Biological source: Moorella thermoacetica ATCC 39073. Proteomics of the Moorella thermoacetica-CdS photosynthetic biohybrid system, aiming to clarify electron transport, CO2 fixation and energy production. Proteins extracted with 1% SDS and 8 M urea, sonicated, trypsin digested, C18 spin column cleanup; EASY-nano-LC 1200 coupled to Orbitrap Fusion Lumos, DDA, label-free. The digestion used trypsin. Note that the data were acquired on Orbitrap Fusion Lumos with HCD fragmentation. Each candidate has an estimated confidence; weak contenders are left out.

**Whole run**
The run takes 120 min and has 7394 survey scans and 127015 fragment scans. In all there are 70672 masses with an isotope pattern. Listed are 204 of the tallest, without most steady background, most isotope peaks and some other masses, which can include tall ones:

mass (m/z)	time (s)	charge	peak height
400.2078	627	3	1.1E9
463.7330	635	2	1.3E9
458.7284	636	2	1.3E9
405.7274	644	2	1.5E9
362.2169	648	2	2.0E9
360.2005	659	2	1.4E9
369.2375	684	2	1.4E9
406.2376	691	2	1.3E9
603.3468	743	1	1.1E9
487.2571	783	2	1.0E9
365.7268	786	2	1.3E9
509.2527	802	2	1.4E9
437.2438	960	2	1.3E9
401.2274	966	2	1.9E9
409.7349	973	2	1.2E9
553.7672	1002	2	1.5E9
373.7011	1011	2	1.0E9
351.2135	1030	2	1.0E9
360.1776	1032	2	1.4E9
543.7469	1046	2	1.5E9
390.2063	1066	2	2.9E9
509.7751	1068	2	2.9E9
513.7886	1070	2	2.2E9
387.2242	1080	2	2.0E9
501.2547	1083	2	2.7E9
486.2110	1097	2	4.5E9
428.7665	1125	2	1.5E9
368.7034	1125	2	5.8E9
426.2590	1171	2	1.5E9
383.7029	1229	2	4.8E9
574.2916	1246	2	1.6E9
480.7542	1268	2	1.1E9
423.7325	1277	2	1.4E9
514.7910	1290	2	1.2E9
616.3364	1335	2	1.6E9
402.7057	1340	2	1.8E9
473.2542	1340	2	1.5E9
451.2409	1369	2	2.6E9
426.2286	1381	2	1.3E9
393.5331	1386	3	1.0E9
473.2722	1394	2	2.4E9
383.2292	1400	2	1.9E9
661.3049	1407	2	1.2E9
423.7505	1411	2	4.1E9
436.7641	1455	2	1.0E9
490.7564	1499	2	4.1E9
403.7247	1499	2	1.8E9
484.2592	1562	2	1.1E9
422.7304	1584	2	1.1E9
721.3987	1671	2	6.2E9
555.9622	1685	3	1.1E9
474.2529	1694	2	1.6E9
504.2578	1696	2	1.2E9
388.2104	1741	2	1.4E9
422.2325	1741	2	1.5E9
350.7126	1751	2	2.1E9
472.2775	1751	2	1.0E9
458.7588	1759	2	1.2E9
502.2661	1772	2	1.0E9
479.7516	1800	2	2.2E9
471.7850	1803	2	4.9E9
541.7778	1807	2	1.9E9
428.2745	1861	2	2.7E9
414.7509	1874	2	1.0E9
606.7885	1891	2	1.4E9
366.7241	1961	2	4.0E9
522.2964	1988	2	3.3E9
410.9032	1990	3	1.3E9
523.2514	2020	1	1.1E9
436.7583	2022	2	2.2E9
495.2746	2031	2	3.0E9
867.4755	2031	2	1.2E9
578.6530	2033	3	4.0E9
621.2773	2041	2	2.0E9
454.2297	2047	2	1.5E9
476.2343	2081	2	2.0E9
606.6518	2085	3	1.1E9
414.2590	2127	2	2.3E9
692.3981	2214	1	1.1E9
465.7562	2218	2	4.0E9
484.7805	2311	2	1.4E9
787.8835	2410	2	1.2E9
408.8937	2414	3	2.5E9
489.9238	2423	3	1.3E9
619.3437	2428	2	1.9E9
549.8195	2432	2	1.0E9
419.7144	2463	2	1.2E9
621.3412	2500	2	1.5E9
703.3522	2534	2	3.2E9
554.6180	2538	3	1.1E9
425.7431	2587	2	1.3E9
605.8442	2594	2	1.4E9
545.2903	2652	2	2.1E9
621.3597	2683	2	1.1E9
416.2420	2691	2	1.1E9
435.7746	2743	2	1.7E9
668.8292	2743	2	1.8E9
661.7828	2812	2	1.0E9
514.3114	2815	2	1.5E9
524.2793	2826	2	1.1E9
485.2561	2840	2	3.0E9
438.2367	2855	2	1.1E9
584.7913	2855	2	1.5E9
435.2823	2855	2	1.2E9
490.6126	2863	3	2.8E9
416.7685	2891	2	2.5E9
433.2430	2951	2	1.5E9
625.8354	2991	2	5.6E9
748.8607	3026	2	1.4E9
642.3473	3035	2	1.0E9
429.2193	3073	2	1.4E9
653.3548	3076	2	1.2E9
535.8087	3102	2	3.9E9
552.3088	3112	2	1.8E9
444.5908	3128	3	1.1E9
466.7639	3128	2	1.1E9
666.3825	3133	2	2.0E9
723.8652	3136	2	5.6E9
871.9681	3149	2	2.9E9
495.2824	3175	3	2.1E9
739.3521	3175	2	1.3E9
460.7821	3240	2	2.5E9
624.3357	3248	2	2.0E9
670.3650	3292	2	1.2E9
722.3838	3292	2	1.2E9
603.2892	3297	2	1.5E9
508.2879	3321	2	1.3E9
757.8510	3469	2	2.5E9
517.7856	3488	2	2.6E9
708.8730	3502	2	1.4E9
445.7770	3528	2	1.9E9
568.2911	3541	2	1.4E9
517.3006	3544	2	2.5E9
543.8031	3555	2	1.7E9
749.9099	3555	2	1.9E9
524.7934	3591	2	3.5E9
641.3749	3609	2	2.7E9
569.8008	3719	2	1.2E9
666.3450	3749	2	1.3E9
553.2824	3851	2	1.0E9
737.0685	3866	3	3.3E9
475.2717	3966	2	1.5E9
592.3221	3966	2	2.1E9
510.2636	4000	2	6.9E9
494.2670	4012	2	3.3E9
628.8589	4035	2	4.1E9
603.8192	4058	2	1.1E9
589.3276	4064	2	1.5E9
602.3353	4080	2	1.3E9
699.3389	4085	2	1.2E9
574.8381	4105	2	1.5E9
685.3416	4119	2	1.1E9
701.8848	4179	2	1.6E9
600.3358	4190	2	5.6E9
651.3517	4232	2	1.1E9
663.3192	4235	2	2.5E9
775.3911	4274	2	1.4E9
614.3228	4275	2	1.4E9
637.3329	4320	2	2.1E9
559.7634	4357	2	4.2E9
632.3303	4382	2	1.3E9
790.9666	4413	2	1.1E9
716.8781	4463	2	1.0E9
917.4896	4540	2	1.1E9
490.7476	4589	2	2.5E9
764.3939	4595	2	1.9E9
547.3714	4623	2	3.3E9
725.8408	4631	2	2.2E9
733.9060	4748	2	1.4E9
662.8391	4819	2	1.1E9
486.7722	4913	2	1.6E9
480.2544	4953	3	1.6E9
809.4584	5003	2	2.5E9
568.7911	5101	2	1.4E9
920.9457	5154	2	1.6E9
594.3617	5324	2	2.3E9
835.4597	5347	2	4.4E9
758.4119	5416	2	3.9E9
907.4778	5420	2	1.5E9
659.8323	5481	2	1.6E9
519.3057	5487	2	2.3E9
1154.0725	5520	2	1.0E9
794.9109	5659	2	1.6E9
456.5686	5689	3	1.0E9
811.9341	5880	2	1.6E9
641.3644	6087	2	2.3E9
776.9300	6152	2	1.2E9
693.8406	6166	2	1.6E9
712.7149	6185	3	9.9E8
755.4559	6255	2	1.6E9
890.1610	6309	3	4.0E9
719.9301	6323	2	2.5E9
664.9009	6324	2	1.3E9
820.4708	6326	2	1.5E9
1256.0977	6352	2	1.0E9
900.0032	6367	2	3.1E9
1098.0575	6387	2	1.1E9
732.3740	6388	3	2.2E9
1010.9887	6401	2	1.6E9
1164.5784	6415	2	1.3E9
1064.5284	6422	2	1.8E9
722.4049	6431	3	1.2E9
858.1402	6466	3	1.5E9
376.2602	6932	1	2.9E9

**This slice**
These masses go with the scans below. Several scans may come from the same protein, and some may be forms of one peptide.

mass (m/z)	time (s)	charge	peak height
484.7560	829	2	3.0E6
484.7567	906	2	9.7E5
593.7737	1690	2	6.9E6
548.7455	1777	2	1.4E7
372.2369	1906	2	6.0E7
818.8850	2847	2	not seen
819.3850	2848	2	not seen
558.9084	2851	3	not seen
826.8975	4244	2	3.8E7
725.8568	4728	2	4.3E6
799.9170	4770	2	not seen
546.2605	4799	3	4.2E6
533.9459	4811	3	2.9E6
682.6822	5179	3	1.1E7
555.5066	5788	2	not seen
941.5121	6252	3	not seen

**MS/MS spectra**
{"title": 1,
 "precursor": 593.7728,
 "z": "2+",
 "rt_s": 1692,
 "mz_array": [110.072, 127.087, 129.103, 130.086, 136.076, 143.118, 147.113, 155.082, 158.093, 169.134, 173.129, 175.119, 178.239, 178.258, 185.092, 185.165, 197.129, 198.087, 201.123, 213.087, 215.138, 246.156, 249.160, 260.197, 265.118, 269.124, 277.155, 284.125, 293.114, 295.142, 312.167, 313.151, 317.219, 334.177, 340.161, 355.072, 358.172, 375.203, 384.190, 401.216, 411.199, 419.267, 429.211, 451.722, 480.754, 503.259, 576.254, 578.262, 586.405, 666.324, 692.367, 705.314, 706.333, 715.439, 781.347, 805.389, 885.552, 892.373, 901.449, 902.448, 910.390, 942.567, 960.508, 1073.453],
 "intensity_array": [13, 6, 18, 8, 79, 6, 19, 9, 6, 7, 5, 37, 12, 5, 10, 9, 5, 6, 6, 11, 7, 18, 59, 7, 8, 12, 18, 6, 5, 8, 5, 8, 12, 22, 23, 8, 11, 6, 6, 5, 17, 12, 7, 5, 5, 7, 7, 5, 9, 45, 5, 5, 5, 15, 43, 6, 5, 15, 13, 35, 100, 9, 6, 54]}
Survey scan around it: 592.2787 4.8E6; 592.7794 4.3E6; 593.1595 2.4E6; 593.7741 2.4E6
Interpretation: IYEDYQEAR
Chance of being right: 99%
Source protein: Pyruvate carboxyltransferase (Moth_1938, Q2RH53)
Identified fragments:
m/z 175.119: y1+
m/z 246.156: y2+
m/z 375.203: y3+
m/z 503.259: y4+
m/z 666.324: y5+
m/z 781.347: y6+
m/z 910.390: y7+
m/z 1073.453: y8+
m/z 277.155: b2+
m/z 158.093: y1-NH3+
m/z 358.172: y3-NH3+
m/z 892.373: y7-H2O+
m/z 249.160: a2+
m/z 265.118: int(YE-CO)
m/z 293.114: int(YE)
m/z 136.076: imm. Y

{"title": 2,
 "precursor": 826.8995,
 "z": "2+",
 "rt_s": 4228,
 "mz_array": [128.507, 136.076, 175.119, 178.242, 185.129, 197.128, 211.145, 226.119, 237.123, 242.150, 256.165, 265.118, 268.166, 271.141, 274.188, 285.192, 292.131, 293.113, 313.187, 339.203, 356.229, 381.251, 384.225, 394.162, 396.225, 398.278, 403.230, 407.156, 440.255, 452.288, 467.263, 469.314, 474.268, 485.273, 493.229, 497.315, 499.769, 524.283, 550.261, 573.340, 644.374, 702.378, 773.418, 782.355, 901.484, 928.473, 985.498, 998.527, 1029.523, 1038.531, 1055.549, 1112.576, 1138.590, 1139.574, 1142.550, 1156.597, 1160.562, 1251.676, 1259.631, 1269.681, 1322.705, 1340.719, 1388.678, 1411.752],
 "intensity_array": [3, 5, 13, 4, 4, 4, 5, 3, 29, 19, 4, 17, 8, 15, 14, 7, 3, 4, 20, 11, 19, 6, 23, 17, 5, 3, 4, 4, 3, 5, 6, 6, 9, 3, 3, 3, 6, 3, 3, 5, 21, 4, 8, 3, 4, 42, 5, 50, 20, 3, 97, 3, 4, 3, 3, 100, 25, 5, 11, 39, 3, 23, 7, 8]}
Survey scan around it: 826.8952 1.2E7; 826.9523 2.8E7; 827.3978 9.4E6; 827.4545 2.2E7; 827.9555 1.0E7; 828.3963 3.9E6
Interpretation: TYEVMTPEEVGLER
Chance of being right: 99%
Source protein: Pyruvate carboxyltransferase (Moth_1938, Q2RH53)
Identified fragments:
m/z 175.119: y1+
m/z 474.268: y4+
m/z 573.340: y5+
m/z 702.378: y6+
m/z 928.473: y8+
m/z 1029.523: y9+
m/z 1160.562: y10+
m/z 1259.631: y11+
m/z 1388.678: y12+
m/z 265.118: b2+
m/z 394.162: b3+
m/z 493.229: b4+
m/z 1142.550: y10-H2O+
m/z 237.123: a2+
m/z 136.076: imm. Y

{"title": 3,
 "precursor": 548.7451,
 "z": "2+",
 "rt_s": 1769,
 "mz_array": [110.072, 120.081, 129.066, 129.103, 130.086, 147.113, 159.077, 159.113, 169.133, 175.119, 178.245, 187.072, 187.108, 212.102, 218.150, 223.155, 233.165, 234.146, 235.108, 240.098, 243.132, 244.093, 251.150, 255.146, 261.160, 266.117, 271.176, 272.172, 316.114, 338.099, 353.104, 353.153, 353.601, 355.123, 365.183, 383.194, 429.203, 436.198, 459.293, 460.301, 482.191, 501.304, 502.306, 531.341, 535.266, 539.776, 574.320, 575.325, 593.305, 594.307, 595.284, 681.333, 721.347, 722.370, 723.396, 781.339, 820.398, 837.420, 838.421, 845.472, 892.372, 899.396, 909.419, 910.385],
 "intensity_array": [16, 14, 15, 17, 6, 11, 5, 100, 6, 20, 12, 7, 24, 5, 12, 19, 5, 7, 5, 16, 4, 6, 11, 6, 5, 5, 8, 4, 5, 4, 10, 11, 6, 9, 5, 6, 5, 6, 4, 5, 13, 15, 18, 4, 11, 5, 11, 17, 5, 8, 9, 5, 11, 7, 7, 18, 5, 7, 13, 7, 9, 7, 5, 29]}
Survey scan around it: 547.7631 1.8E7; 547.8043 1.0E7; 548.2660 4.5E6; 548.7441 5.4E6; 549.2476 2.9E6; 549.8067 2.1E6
Interpretation: GESTWVC[Carbamidomethyl]TR at M+1
Chance of being right: 70%
Other possibilities: something else (confidence 30%)
Source protein: 4Fe-4S ferredoxin, iron-sulfur binding protein (Moth_1890, Q2RH99), if the peptide is right
Identified fragments:
m/z 175.119: y1+
m/z 436.198: y3+
m/z 535.266: y4+
m/z 721.347: y5+
m/z 909.419: y7+
m/z 187.072: b2+
m/z 159.077: a2+

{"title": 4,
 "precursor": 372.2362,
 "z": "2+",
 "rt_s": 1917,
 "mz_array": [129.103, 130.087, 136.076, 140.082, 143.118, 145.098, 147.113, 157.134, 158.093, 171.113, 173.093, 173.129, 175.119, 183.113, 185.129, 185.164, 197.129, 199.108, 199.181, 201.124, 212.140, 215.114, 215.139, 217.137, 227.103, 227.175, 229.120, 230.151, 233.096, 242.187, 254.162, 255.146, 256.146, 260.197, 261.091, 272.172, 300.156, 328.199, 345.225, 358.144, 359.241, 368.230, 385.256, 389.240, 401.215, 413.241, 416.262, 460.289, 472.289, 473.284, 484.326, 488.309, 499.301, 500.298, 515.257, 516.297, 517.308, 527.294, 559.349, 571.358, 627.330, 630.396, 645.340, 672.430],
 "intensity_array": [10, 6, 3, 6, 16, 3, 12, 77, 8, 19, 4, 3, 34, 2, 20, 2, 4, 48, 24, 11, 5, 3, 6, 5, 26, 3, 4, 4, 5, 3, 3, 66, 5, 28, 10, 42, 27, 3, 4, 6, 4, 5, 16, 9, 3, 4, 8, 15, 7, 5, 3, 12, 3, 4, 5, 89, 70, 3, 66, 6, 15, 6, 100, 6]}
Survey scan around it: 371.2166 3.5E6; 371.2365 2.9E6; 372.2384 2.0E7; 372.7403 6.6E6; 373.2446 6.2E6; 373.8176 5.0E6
Interpretation: ALAVELK
Chance of being right: 95%
Source protein: Pyruvate carboxyltransferase (Moth_1938, Q2RH53)
Identified fragments:
m/z 147.113: y1+
m/z 260.197: y2+
m/z 389.240: y3+
m/z 488.309: y4+
m/z 559.349: y5+
m/z 672.430: y6+
m/z 185.129: b2+
m/z 129.103: y1-H2O+
m/z 130.087: y1-NH3+
m/z 242.187: y2-H2O+
m/z 157.134: a2+
m/z 300.156: int(AVE)
m/z 413.241: int(LAVE)

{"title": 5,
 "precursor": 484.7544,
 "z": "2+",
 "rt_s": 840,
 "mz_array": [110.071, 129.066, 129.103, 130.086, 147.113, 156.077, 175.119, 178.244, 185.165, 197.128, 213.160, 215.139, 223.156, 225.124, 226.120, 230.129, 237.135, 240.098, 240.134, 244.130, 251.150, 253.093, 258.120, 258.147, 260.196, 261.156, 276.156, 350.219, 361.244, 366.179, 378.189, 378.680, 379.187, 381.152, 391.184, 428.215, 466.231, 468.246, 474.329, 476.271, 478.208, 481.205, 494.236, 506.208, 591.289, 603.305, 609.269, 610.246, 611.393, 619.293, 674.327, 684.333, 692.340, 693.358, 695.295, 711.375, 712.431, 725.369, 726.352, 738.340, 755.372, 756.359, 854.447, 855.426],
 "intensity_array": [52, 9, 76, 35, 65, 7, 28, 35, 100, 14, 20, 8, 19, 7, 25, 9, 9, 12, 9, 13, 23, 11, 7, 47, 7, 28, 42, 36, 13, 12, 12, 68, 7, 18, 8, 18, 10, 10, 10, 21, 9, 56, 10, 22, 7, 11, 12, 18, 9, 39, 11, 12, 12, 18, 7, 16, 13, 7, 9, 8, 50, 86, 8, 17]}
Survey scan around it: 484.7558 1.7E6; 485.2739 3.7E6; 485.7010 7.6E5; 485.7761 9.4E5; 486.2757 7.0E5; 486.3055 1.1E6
Interpretation: IVHIDDEK
Chance of being right: 99%
Source protein: 4Fe-4S ferredoxin, iron-sulfur binding protein (Moth_1890, Q2RH99)
Identified fragments:
m/z 147.113: y1+
m/z 276.156: y2+
m/z 391.184: y3+
m/z 506.208: y4+
m/z 619.293: y5+
m/z 756.359: y6+
m/z 378.680: y6++
m/z 855.426: y7+
m/z 428.215: y7++
m/z 213.160: b2+
m/z 350.219: b3+
m/z 693.358: b6+
m/z 129.103: y1-H2O+
m/z 130.086: y1-NH3+
m/z 258.147: y2-H2O+
m/z 738.340: y6-H2O+
m/z 185.165: a2+
m/z 223.156: int(HI-CO)
m/z 237.135: int(VH)
m/z 251.150: int(HI)
m/z 366.179: int(HID)
m/z 481.205: int(HIDD)
m/z 110.071: imm. H
Another precursor seems to contribute: EQTHITLK (2+, m/z 485.27): y2+ 260.196, y3+ 361.244, y4+ 474.329, y5+ 611.393, y6+ 712.431

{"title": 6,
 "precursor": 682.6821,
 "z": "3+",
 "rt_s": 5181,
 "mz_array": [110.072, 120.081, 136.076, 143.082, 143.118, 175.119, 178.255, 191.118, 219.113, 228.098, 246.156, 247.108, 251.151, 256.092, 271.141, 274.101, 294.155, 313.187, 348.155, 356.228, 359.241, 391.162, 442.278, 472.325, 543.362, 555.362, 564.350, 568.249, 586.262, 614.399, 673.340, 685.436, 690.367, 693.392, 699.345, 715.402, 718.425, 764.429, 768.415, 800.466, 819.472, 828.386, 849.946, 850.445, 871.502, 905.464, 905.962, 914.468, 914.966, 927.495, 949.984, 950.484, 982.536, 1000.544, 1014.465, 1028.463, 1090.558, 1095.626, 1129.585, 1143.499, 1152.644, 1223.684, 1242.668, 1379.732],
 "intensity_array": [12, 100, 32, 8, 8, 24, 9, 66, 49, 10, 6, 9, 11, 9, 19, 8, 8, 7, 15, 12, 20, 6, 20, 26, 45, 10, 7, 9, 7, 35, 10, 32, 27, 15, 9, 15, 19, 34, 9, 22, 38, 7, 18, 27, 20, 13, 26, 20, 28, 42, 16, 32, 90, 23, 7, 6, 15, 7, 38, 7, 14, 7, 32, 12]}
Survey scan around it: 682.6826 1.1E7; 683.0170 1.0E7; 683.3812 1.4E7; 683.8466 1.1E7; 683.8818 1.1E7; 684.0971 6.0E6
Interpretation: FAEYGVHLEEADAAAILAR
Chance of being right: 99%
Source protein: Pyruvate carboxyltransferase (Moth_1938, Q2RH53)
Identified fragments:
m/z 175.119: y1+
m/z 246.156: y2+
m/z 359.241: y3+
m/z 472.325: y4+
m/z 543.362: y5+
m/z 614.399: y6+
m/z 685.436: y7+
m/z 800.466: y8+
m/z 871.502: y9+
m/z 1000.544: y10+
m/z 1129.585: y11+
m/z 1242.668: y12+
m/z 1379.732: y13+
m/z 690.367: y13++
m/z 768.415: y15++
m/z 849.946: y16++
m/z 914.468: y17++
m/z 949.984: y18++
m/z 219.113: b2+
m/z 348.155: b3+
m/z 982.536: y10-H2O+
m/z 905.464: y17-H2O++
m/z 905.962: y17-NH3++
m/z 191.118: a2+
m/z 251.151: int(HL)
m/z 294.155: int(GVH)
m/z 110.072: imm. H
m/z 120.081: imm. F
m/z 136.076: imm. Y
m/z 850.445: y16++ M+1
m/z 914.966: y17++ M+1
m/z 950.484: y18++ M+1
Another precursor seems to contribute: AAAGIYTYLPLGR (2+, m/z 683.38): b2+ 143.082, b4+ 271.141, y4+ 442.278, y5+ 555.362, y6+ 718.425, y7+ 819.472, y9+ 1095.626, y10+ 1152.644, y11+ 1223.684

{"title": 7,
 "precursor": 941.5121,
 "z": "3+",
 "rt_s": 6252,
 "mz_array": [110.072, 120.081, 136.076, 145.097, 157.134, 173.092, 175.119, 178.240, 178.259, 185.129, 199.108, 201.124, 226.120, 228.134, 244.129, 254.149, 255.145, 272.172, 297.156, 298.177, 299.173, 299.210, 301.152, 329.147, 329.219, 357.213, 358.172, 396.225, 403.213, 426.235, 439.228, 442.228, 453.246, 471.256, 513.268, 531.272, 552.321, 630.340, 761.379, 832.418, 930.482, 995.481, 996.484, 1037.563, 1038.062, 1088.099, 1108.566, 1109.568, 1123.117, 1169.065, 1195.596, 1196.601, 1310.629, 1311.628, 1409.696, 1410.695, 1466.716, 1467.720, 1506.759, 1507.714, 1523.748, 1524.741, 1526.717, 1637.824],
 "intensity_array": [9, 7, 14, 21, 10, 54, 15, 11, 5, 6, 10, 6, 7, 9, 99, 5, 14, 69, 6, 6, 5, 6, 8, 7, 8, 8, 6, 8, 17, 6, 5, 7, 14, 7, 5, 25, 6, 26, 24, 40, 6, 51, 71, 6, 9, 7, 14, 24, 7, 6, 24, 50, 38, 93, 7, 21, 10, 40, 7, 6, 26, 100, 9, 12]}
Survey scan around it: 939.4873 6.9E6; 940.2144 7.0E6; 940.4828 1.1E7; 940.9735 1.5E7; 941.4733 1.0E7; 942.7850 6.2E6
Interpretation: no reliable match
A peptide near this m/z would explain some peaks: TAALGGVDSLYAMVQMPR (2+, m/z 940.47): b2+ 173.092, y1+ 175.119, b3+ 244.129, y2+ 272.172, b4+ 357.213, y3+ 403.213, b6+ 471.256, y4+ 531.272, y5+ 630.340, y6+ 761.379, y7+ 832.418, y8+ 995.481, y9+ 1108.566, y10+ 1195.596, y11+ 1310.629, y12+ 1409.696, y13+ 1466.716

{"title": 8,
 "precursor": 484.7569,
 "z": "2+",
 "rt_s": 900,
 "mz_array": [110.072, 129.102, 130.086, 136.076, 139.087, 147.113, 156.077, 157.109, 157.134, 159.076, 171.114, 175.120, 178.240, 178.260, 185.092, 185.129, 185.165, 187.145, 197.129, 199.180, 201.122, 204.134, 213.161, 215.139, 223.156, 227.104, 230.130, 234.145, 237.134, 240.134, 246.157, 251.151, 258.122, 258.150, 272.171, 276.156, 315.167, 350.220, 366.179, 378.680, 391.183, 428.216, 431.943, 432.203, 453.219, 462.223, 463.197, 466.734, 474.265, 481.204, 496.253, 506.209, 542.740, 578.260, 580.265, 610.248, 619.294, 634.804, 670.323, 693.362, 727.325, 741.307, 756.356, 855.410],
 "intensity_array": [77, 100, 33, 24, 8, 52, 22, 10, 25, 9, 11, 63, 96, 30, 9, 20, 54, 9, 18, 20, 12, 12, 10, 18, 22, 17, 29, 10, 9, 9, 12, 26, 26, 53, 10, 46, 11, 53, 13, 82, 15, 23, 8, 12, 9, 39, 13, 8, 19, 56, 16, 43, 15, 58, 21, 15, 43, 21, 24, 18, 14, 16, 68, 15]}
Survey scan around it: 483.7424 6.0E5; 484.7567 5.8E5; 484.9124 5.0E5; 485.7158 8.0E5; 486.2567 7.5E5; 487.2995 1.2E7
The same precursor as scan 5. Shared peaks include scan 5's y1+, y2+, y3+, y4+, y5+, y6+, y6++ and y7++.
Interpretation: IVHIDDEK
Chance of being right: 99%
Source protein: 4Fe-4S ferredoxin, iron-sulfur binding protein (Moth_1890, Q2RH99)
Identified fragments:
m/z 147.113: y1+
m/z 276.156: y2+
m/z 391.183: y3+
m/z 506.209: y4+
m/z 619.294: y5+
m/z 756.356: y6+
m/z 378.680: y6++
m/z 428.216: y7++
m/z 213.161: b2+
m/z 350.220: b3+
m/z 693.362: b6+
m/z 129.102: y1-H2O+
m/z 130.086: y1-NH3+
m/z 258.150: y2-H2O+
m/z 185.165: a2+
m/z 366.179: int(HID)
m/z 481.204: int(HIDD)
m/z 110.072: imm. H

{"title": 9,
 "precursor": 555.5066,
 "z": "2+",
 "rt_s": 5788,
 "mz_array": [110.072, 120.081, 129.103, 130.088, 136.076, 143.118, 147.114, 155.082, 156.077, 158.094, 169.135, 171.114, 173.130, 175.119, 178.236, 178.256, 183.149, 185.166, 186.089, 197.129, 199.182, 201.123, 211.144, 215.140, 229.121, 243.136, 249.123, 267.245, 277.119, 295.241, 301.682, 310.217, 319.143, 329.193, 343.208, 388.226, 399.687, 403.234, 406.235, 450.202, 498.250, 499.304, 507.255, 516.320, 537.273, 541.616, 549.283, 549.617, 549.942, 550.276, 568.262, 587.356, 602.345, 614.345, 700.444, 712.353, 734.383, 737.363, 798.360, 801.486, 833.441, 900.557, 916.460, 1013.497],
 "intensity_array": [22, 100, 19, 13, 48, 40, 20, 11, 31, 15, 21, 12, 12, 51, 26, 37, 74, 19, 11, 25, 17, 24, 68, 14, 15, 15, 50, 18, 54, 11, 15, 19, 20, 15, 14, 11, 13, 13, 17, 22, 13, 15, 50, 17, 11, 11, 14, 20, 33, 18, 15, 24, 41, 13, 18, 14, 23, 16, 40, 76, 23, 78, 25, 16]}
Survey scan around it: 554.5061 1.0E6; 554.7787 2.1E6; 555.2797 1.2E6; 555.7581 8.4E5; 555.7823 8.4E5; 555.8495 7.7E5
Interpretation: no reliable match

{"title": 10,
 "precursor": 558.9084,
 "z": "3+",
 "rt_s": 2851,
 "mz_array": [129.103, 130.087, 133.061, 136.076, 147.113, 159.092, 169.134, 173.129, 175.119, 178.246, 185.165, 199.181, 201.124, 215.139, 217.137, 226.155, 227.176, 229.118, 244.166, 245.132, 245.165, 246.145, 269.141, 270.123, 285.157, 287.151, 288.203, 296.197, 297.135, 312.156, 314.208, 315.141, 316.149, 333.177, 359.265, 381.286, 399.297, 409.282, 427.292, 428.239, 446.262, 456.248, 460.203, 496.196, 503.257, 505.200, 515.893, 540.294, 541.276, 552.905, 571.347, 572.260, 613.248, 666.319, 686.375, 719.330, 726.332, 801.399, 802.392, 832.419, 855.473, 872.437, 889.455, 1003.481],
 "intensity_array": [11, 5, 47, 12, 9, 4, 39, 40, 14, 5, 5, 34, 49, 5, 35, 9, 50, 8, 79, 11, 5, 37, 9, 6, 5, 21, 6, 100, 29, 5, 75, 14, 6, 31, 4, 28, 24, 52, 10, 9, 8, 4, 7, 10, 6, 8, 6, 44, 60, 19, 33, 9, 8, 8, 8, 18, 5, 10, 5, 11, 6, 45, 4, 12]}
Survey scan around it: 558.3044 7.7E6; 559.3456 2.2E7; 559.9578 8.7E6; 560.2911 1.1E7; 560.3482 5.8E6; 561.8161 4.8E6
Interpretation: no confident match

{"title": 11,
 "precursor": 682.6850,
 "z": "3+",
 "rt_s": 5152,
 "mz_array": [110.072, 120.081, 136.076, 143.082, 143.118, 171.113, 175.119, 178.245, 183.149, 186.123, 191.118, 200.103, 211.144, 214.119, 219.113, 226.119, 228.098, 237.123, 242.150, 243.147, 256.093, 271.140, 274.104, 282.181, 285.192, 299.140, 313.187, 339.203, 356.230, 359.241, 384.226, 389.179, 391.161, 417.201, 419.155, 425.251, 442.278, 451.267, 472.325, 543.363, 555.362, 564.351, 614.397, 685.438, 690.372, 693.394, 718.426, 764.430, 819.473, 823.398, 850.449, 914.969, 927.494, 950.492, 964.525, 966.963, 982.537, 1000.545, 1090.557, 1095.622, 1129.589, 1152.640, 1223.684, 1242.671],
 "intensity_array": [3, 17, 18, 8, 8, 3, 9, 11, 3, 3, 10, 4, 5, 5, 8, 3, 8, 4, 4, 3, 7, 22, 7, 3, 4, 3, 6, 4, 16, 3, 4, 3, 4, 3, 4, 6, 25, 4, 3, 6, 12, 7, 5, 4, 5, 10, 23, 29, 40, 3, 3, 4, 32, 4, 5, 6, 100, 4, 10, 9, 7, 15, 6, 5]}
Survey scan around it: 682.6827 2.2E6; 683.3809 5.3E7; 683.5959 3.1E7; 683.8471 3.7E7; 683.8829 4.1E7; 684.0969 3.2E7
The same precursor as scan 6 and at about the same time. Shared peaks include that scan's y4+, y5+, y6+, y7+, y10+, y11+, y12+ and y13++.
Interpretation: FAEYGVHLEEADAAAILAR
Chance of being right: 99%
Source protein: Pyruvate carboxyltransferase (Moth_1938, Q2RH53)
Identified fragments:
m/z 175.119: y1+
m/z 359.241: y3+
m/z 472.325: y4+
m/z 543.363: y5+
m/z 614.397: y6+
m/z 685.438: y7+
m/z 1000.545: y10+
m/z 1129.589: y11+
m/z 1242.671: y12+
m/z 690.372: y13++
m/z 219.113: b2+
m/z 982.537: y10-H2O+
m/z 191.118: a2+
m/z 110.072: imm. H
m/z 120.081: imm. F
m/z 136.076: imm. Y
Another precursor seems to contribute: AAAGIYTYLPLGR (2+, m/z 683.38): b2+ 143.082, b3+ 214.119, b4+ 271.140, b5+ 384.226, y4+ 442.278, y5+ 555.362, y6+ 718.426, y7+ 819.473, y9+ 1095.622, y10+ 1152.640, y11+ 1223.684

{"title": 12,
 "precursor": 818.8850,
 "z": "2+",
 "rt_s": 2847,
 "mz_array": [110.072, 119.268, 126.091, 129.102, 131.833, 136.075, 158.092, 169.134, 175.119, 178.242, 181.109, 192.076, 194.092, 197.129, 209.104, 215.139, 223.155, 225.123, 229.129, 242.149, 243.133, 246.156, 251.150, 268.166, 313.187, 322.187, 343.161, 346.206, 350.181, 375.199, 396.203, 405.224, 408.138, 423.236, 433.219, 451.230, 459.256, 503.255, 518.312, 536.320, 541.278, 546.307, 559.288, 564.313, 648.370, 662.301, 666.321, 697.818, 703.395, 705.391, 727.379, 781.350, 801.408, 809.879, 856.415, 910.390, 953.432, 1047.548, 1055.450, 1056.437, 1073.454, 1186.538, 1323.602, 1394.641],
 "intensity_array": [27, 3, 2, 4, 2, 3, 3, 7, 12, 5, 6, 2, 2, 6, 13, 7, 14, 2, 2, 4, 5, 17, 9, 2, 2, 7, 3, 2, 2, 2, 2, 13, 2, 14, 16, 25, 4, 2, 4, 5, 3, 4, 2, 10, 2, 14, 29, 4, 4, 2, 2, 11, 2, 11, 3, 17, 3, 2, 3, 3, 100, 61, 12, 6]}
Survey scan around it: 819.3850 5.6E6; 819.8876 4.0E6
Against scan 1, the neutral mass is about 450.22 Da heavier. The peaks in common include scan 1's y1+, y2+, y3+, y4+, y5+, y6+, y7+ and y8+. Moved by the same mass: that scan's b2+ to 727.379 (b6+ here).
Interpretation: ELAHIYEDYQEAR
Chance of being right: 99%
Source protein: Pyruvate carboxyltransferase (Moth_1938, Q2RH53)
Identified fragments:
m/z 175.119: y1+
m/z 246.156: y2+
m/z 375.199: y3+
m/z 503.255: y4+
m/z 666.321: y5+
m/z 781.350: y6+
m/z 910.390: y7+
m/z 1073.454: y8+
m/z 1186.538: y9+
m/z 1323.602: y10+
m/z 662.301: y10++
m/z 1394.641: y11+
m/z 697.818: y11++
m/z 243.133: b2+
m/z 451.230: b4+
m/z 564.313: b5+
m/z 727.379: b6+
m/z 856.415: b7+
m/z 158.092: y1-NH3+
m/z 229.129: y2-NH3+
m/z 1055.450: y8-H2O+
m/z 1056.437: y8-NH3+
m/z 225.123: b2-H2O+
m/z 433.219: b4-H2O+
m/z 546.307: b5-H2O+
m/z 953.432: b8-H2O+
m/z 215.139: a2+
m/z 423.236: a4+
m/z 536.320: a5+
m/z 809.879: prec-H2O++
m/z 181.109: int(AH-CO)
m/z 209.104: int(AH)
m/z 223.155: int(HI-CO)
m/z 251.150: int(HI)
m/z 322.187: int(LAH)
m/z 408.138: int(YED)
m/z 110.072: imm. H
m/z 136.075: imm. Y

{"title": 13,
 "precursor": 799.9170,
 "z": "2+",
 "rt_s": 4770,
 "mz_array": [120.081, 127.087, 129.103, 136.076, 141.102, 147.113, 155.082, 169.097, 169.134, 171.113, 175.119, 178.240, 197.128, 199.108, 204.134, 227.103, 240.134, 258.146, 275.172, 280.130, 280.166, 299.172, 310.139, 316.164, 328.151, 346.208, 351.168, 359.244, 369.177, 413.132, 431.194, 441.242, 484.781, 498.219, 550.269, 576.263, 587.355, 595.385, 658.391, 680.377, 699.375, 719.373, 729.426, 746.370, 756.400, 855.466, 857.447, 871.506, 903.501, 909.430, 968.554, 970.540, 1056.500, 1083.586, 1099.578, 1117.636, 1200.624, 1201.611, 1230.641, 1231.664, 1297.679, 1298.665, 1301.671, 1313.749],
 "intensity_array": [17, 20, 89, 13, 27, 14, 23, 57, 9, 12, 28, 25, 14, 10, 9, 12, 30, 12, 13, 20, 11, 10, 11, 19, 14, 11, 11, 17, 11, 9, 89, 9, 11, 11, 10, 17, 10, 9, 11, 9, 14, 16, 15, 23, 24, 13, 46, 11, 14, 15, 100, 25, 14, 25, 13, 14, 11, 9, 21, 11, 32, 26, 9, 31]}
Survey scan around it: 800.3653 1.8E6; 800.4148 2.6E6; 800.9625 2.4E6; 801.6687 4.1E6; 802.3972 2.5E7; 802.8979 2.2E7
Interpretation: EAPAFDPAAAAANLAAK
Chance of being right: 99%
Source protein: 4Fe-4S ferredoxin, iron-sulfur binding protein (Moth_1890, Q2RH99)
Identified fragments:
m/z 147.113: y1+
m/z 587.355: y6+
m/z 658.391: y7+
m/z 729.426: y8+
m/z 871.506: y10+
m/z 968.554: y11+
m/z 484.781: y11++
m/z 1083.586: y12+
m/z 1230.641: y13+
m/z 1301.671: y14+
m/z 369.177: b4+
m/z 129.103: y1-H2O+
m/z 280.130: b3-H2O+
m/z 351.168: b4-H2O+
m/z 240.134: int(APA)
m/z 299.172: int(ANL)
m/z 316.164: int(PAF)
m/z 431.194: int(PAFD)
m/z 120.081: imm. F

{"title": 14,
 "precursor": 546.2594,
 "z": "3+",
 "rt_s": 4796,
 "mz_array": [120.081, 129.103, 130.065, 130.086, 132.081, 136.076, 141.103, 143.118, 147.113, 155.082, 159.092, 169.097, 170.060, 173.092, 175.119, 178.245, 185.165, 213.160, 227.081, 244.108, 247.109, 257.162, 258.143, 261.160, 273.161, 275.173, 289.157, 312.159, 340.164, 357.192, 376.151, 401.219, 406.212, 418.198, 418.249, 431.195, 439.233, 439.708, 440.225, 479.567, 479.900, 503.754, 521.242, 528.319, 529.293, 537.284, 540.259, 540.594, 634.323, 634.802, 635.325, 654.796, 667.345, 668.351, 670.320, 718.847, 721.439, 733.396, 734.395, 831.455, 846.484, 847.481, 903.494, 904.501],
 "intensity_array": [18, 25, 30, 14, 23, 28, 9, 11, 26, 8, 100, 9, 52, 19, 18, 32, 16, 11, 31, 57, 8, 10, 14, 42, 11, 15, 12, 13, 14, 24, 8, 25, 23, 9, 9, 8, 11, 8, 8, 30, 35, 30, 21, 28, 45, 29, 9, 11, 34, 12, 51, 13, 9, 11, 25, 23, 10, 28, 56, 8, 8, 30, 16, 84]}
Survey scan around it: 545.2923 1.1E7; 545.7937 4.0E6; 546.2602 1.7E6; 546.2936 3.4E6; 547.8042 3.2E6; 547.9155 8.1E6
Interpretation: no peptide assigned

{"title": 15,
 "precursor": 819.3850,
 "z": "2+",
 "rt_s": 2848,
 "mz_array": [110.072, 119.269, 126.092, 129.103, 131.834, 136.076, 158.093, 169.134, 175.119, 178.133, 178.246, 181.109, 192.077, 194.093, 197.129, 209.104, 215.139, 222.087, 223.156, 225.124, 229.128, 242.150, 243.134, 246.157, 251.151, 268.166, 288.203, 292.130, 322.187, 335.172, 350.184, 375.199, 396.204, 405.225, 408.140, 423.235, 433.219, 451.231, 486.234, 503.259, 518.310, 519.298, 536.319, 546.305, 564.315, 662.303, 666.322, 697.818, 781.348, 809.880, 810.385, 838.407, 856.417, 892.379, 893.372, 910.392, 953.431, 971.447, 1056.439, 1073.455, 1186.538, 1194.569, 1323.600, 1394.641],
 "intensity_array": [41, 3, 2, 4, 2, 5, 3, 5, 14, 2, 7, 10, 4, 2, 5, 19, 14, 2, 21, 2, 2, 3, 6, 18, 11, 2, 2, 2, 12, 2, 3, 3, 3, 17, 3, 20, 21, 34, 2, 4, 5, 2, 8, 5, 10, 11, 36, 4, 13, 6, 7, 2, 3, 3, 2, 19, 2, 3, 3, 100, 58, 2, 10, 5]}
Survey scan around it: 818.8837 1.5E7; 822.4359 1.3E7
Interpretation: ELAHIYEDYQEAR at M+1
Chance of being right: 99%
Source protein: Pyruvate carboxyltransferase (Moth_1938, Q2RH53)
Identified fragments:
m/z 175.119: y1+
m/z 246.157: y2+
m/z 375.199: y3+
m/z 503.259: y4+
m/z 666.322: y5+
m/z 781.348: y6+
m/z 910.392: y7+
m/z 1073.455: y8+
m/z 1186.538: y9+
m/z 1323.600: y10+
m/z 662.303: y10++
m/z 1394.641: y11+
m/z 697.818: y11++
m/z 243.134: b2+
m/z 451.231: b4+
m/z 564.315: b5+
m/z 856.417: b7+
m/z 971.447: b8+
m/z 158.093: y1-NH3+
m/z 229.128: y2-NH3+
m/z 892.379: y7-H2O+
m/z 893.372: y7-NH3+
m/z 225.124: b2-H2O+
m/z 433.219: b4-H2O+
m/z 546.305: b5-H2O+
m/z 838.407: b7-H2O+
m/z 953.431: b8-H2O+
m/z 215.139: a2+
m/z 423.235: a4+
m/z 536.319: a5+
m/z 809.880: prec-H2O++
m/z 181.109: int(AH-CO)
m/z 209.104: int(AH)
m/z 223.156: int(HI-CO)
m/z 251.151: int(HI)
m/z 292.130: int(YQ)
m/z 322.187: int(LAH)
m/z 408.140: int(YED)
m/z 110.072: imm. H
m/z 136.076: imm. Y
m/z 810.385: prec-H2O++ M+1

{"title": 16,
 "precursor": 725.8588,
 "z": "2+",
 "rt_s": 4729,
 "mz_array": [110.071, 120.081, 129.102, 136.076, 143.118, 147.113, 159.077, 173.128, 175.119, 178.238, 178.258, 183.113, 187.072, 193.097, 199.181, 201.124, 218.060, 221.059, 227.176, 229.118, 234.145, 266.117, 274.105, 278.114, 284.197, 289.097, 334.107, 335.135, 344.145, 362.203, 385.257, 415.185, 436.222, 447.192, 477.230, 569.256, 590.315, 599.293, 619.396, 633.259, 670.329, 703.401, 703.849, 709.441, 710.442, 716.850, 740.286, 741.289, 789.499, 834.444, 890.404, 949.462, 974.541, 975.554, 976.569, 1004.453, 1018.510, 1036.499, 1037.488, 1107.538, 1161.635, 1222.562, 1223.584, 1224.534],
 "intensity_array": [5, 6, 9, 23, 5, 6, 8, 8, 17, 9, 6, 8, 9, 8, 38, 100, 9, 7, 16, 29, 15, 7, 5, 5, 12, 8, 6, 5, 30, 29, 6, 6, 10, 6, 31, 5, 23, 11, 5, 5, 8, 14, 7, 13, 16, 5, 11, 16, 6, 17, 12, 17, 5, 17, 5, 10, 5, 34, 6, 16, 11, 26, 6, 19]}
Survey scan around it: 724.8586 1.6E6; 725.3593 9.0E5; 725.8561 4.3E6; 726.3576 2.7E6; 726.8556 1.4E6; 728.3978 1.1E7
Interpretation: C[Carbamidomethyl]GAGEGEAVLLFAR at M+1
Chance of being right: 70%
Other possibilities: something else (confidence 30%)
Source protein: 4Fe-4S ferredoxin, iron-sulfur binding protein (Moth_1890, Q2RH99), if the peptide is right
Identified fragments:
m/z 175.119: y1+
m/z 619.396: y5+
m/z 789.499: y7+
m/z 975.554: y9+
m/z 1161.635: y11+
m/z 218.060: b2+
m/z 289.097: b3+
m/z 716.850: prec-NH3++
m/z 120.081: imm. F

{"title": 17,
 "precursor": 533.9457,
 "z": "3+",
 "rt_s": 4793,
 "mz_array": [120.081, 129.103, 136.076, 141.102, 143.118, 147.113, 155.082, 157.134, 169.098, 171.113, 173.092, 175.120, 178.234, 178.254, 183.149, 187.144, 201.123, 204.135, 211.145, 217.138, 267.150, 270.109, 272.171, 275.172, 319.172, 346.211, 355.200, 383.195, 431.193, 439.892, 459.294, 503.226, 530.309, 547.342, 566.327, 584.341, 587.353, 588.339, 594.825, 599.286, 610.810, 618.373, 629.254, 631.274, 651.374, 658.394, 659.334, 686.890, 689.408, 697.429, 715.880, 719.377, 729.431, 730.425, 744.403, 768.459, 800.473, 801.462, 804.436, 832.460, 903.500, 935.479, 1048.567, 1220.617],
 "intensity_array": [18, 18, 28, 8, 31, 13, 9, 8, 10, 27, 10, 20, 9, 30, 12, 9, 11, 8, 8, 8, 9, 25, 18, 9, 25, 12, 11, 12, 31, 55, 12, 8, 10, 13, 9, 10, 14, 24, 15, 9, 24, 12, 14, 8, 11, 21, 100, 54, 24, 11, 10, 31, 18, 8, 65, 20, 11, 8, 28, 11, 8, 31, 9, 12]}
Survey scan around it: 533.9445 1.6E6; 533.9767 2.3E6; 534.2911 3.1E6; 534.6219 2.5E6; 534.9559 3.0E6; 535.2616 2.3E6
Interpretation: EAPAFDPAAAAANLAAK at M+1
Chance of being right: 90%
Source protein: 4Fe-4S ferredoxin, iron-sulfur binding protein (Moth_1890, Q2RH99)
Identified fragments:
m/z 147.113: y1+
m/z 587.353: y6+
m/z 658.394: y7+
m/z 729.431: y8+
m/z 800.473: y9+
m/z 631.274: b6+
m/z 129.103: y1-H2O+
m/z 201.123: y2-NH3+
m/z 173.092: a2+
m/z 120.081: imm. F

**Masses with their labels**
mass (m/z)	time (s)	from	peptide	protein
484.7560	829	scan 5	IVHIDDEK	4Fe-4S ferredoxin, iron-sulfur binding protein (Q2RH99)
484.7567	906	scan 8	IVHIDDEK	4Fe-4S ferredoxin, iron-sulfur binding protein (Q2RH99)
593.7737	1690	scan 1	IYEDYQEAR	Pyruvate carboxyltransferase (Q2RH53)
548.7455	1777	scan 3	GESTWVC[Carbamidomethyl]TR at M+1 (uncertain)	4Fe-4S ferredoxin, iron-sulfur binding protein (Q2RH99), if the peptide is right
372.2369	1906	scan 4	ALAVELK	Pyruvate carboxyltransferase (Q2RH53)
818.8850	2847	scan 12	ELAHIYEDYQEAR	Pyruvate carboxyltransferase (Q2RH53)
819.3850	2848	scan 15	ELAHIYEDYQEAR at M+1	Pyruvate carboxyltransferase (Q2RH53)
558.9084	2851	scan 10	unlabelled	-
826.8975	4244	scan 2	TYEVMTPEEVGLER	Pyruvate carboxyltransferase (Q2RH53)
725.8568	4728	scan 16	C[Carbamidomethyl]GAGEGEAVLLFAR at M+1 (uncertain)	4Fe-4S ferredoxin, iron-sulfur binding protein (Q2RH99), if the peptide is right
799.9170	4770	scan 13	EAPAFDPAAAAANLAAK	4Fe-4S ferredoxin, iron-sulfur binding protein (Q2RH99)
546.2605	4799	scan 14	unlabelled	-
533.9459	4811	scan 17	EAPAFDPAAAAANLAAK at M+1	4Fe-4S ferredoxin, iron-sulfur binding protein (Q2RH99)
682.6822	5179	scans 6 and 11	FAEYGVHLEEADAAAILAR	Pyruvate carboxyltransferase (Q2RH53)
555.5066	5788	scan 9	unlabelled	-
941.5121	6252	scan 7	unlabelled	-

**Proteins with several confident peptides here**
- Scans 1, 2, 4, 6, 11, 12 and 15: 5 peptides of Pyruvate carboxyltransferase (Moth_1938, Q2RH53). These scans cover residues 299-312, 329-347, 350-356 and 363-375 of its 383 residues.
- Scans 5, 8, 13 and 17: 2 peptides of 4Fe-4S ferredoxin, iron-sulfur binding protein (Moth_1890, Q2RH99). These scans cover residues 5-12 and 64-80 of its 124 residues. Scans 3 and 16 may belong here too.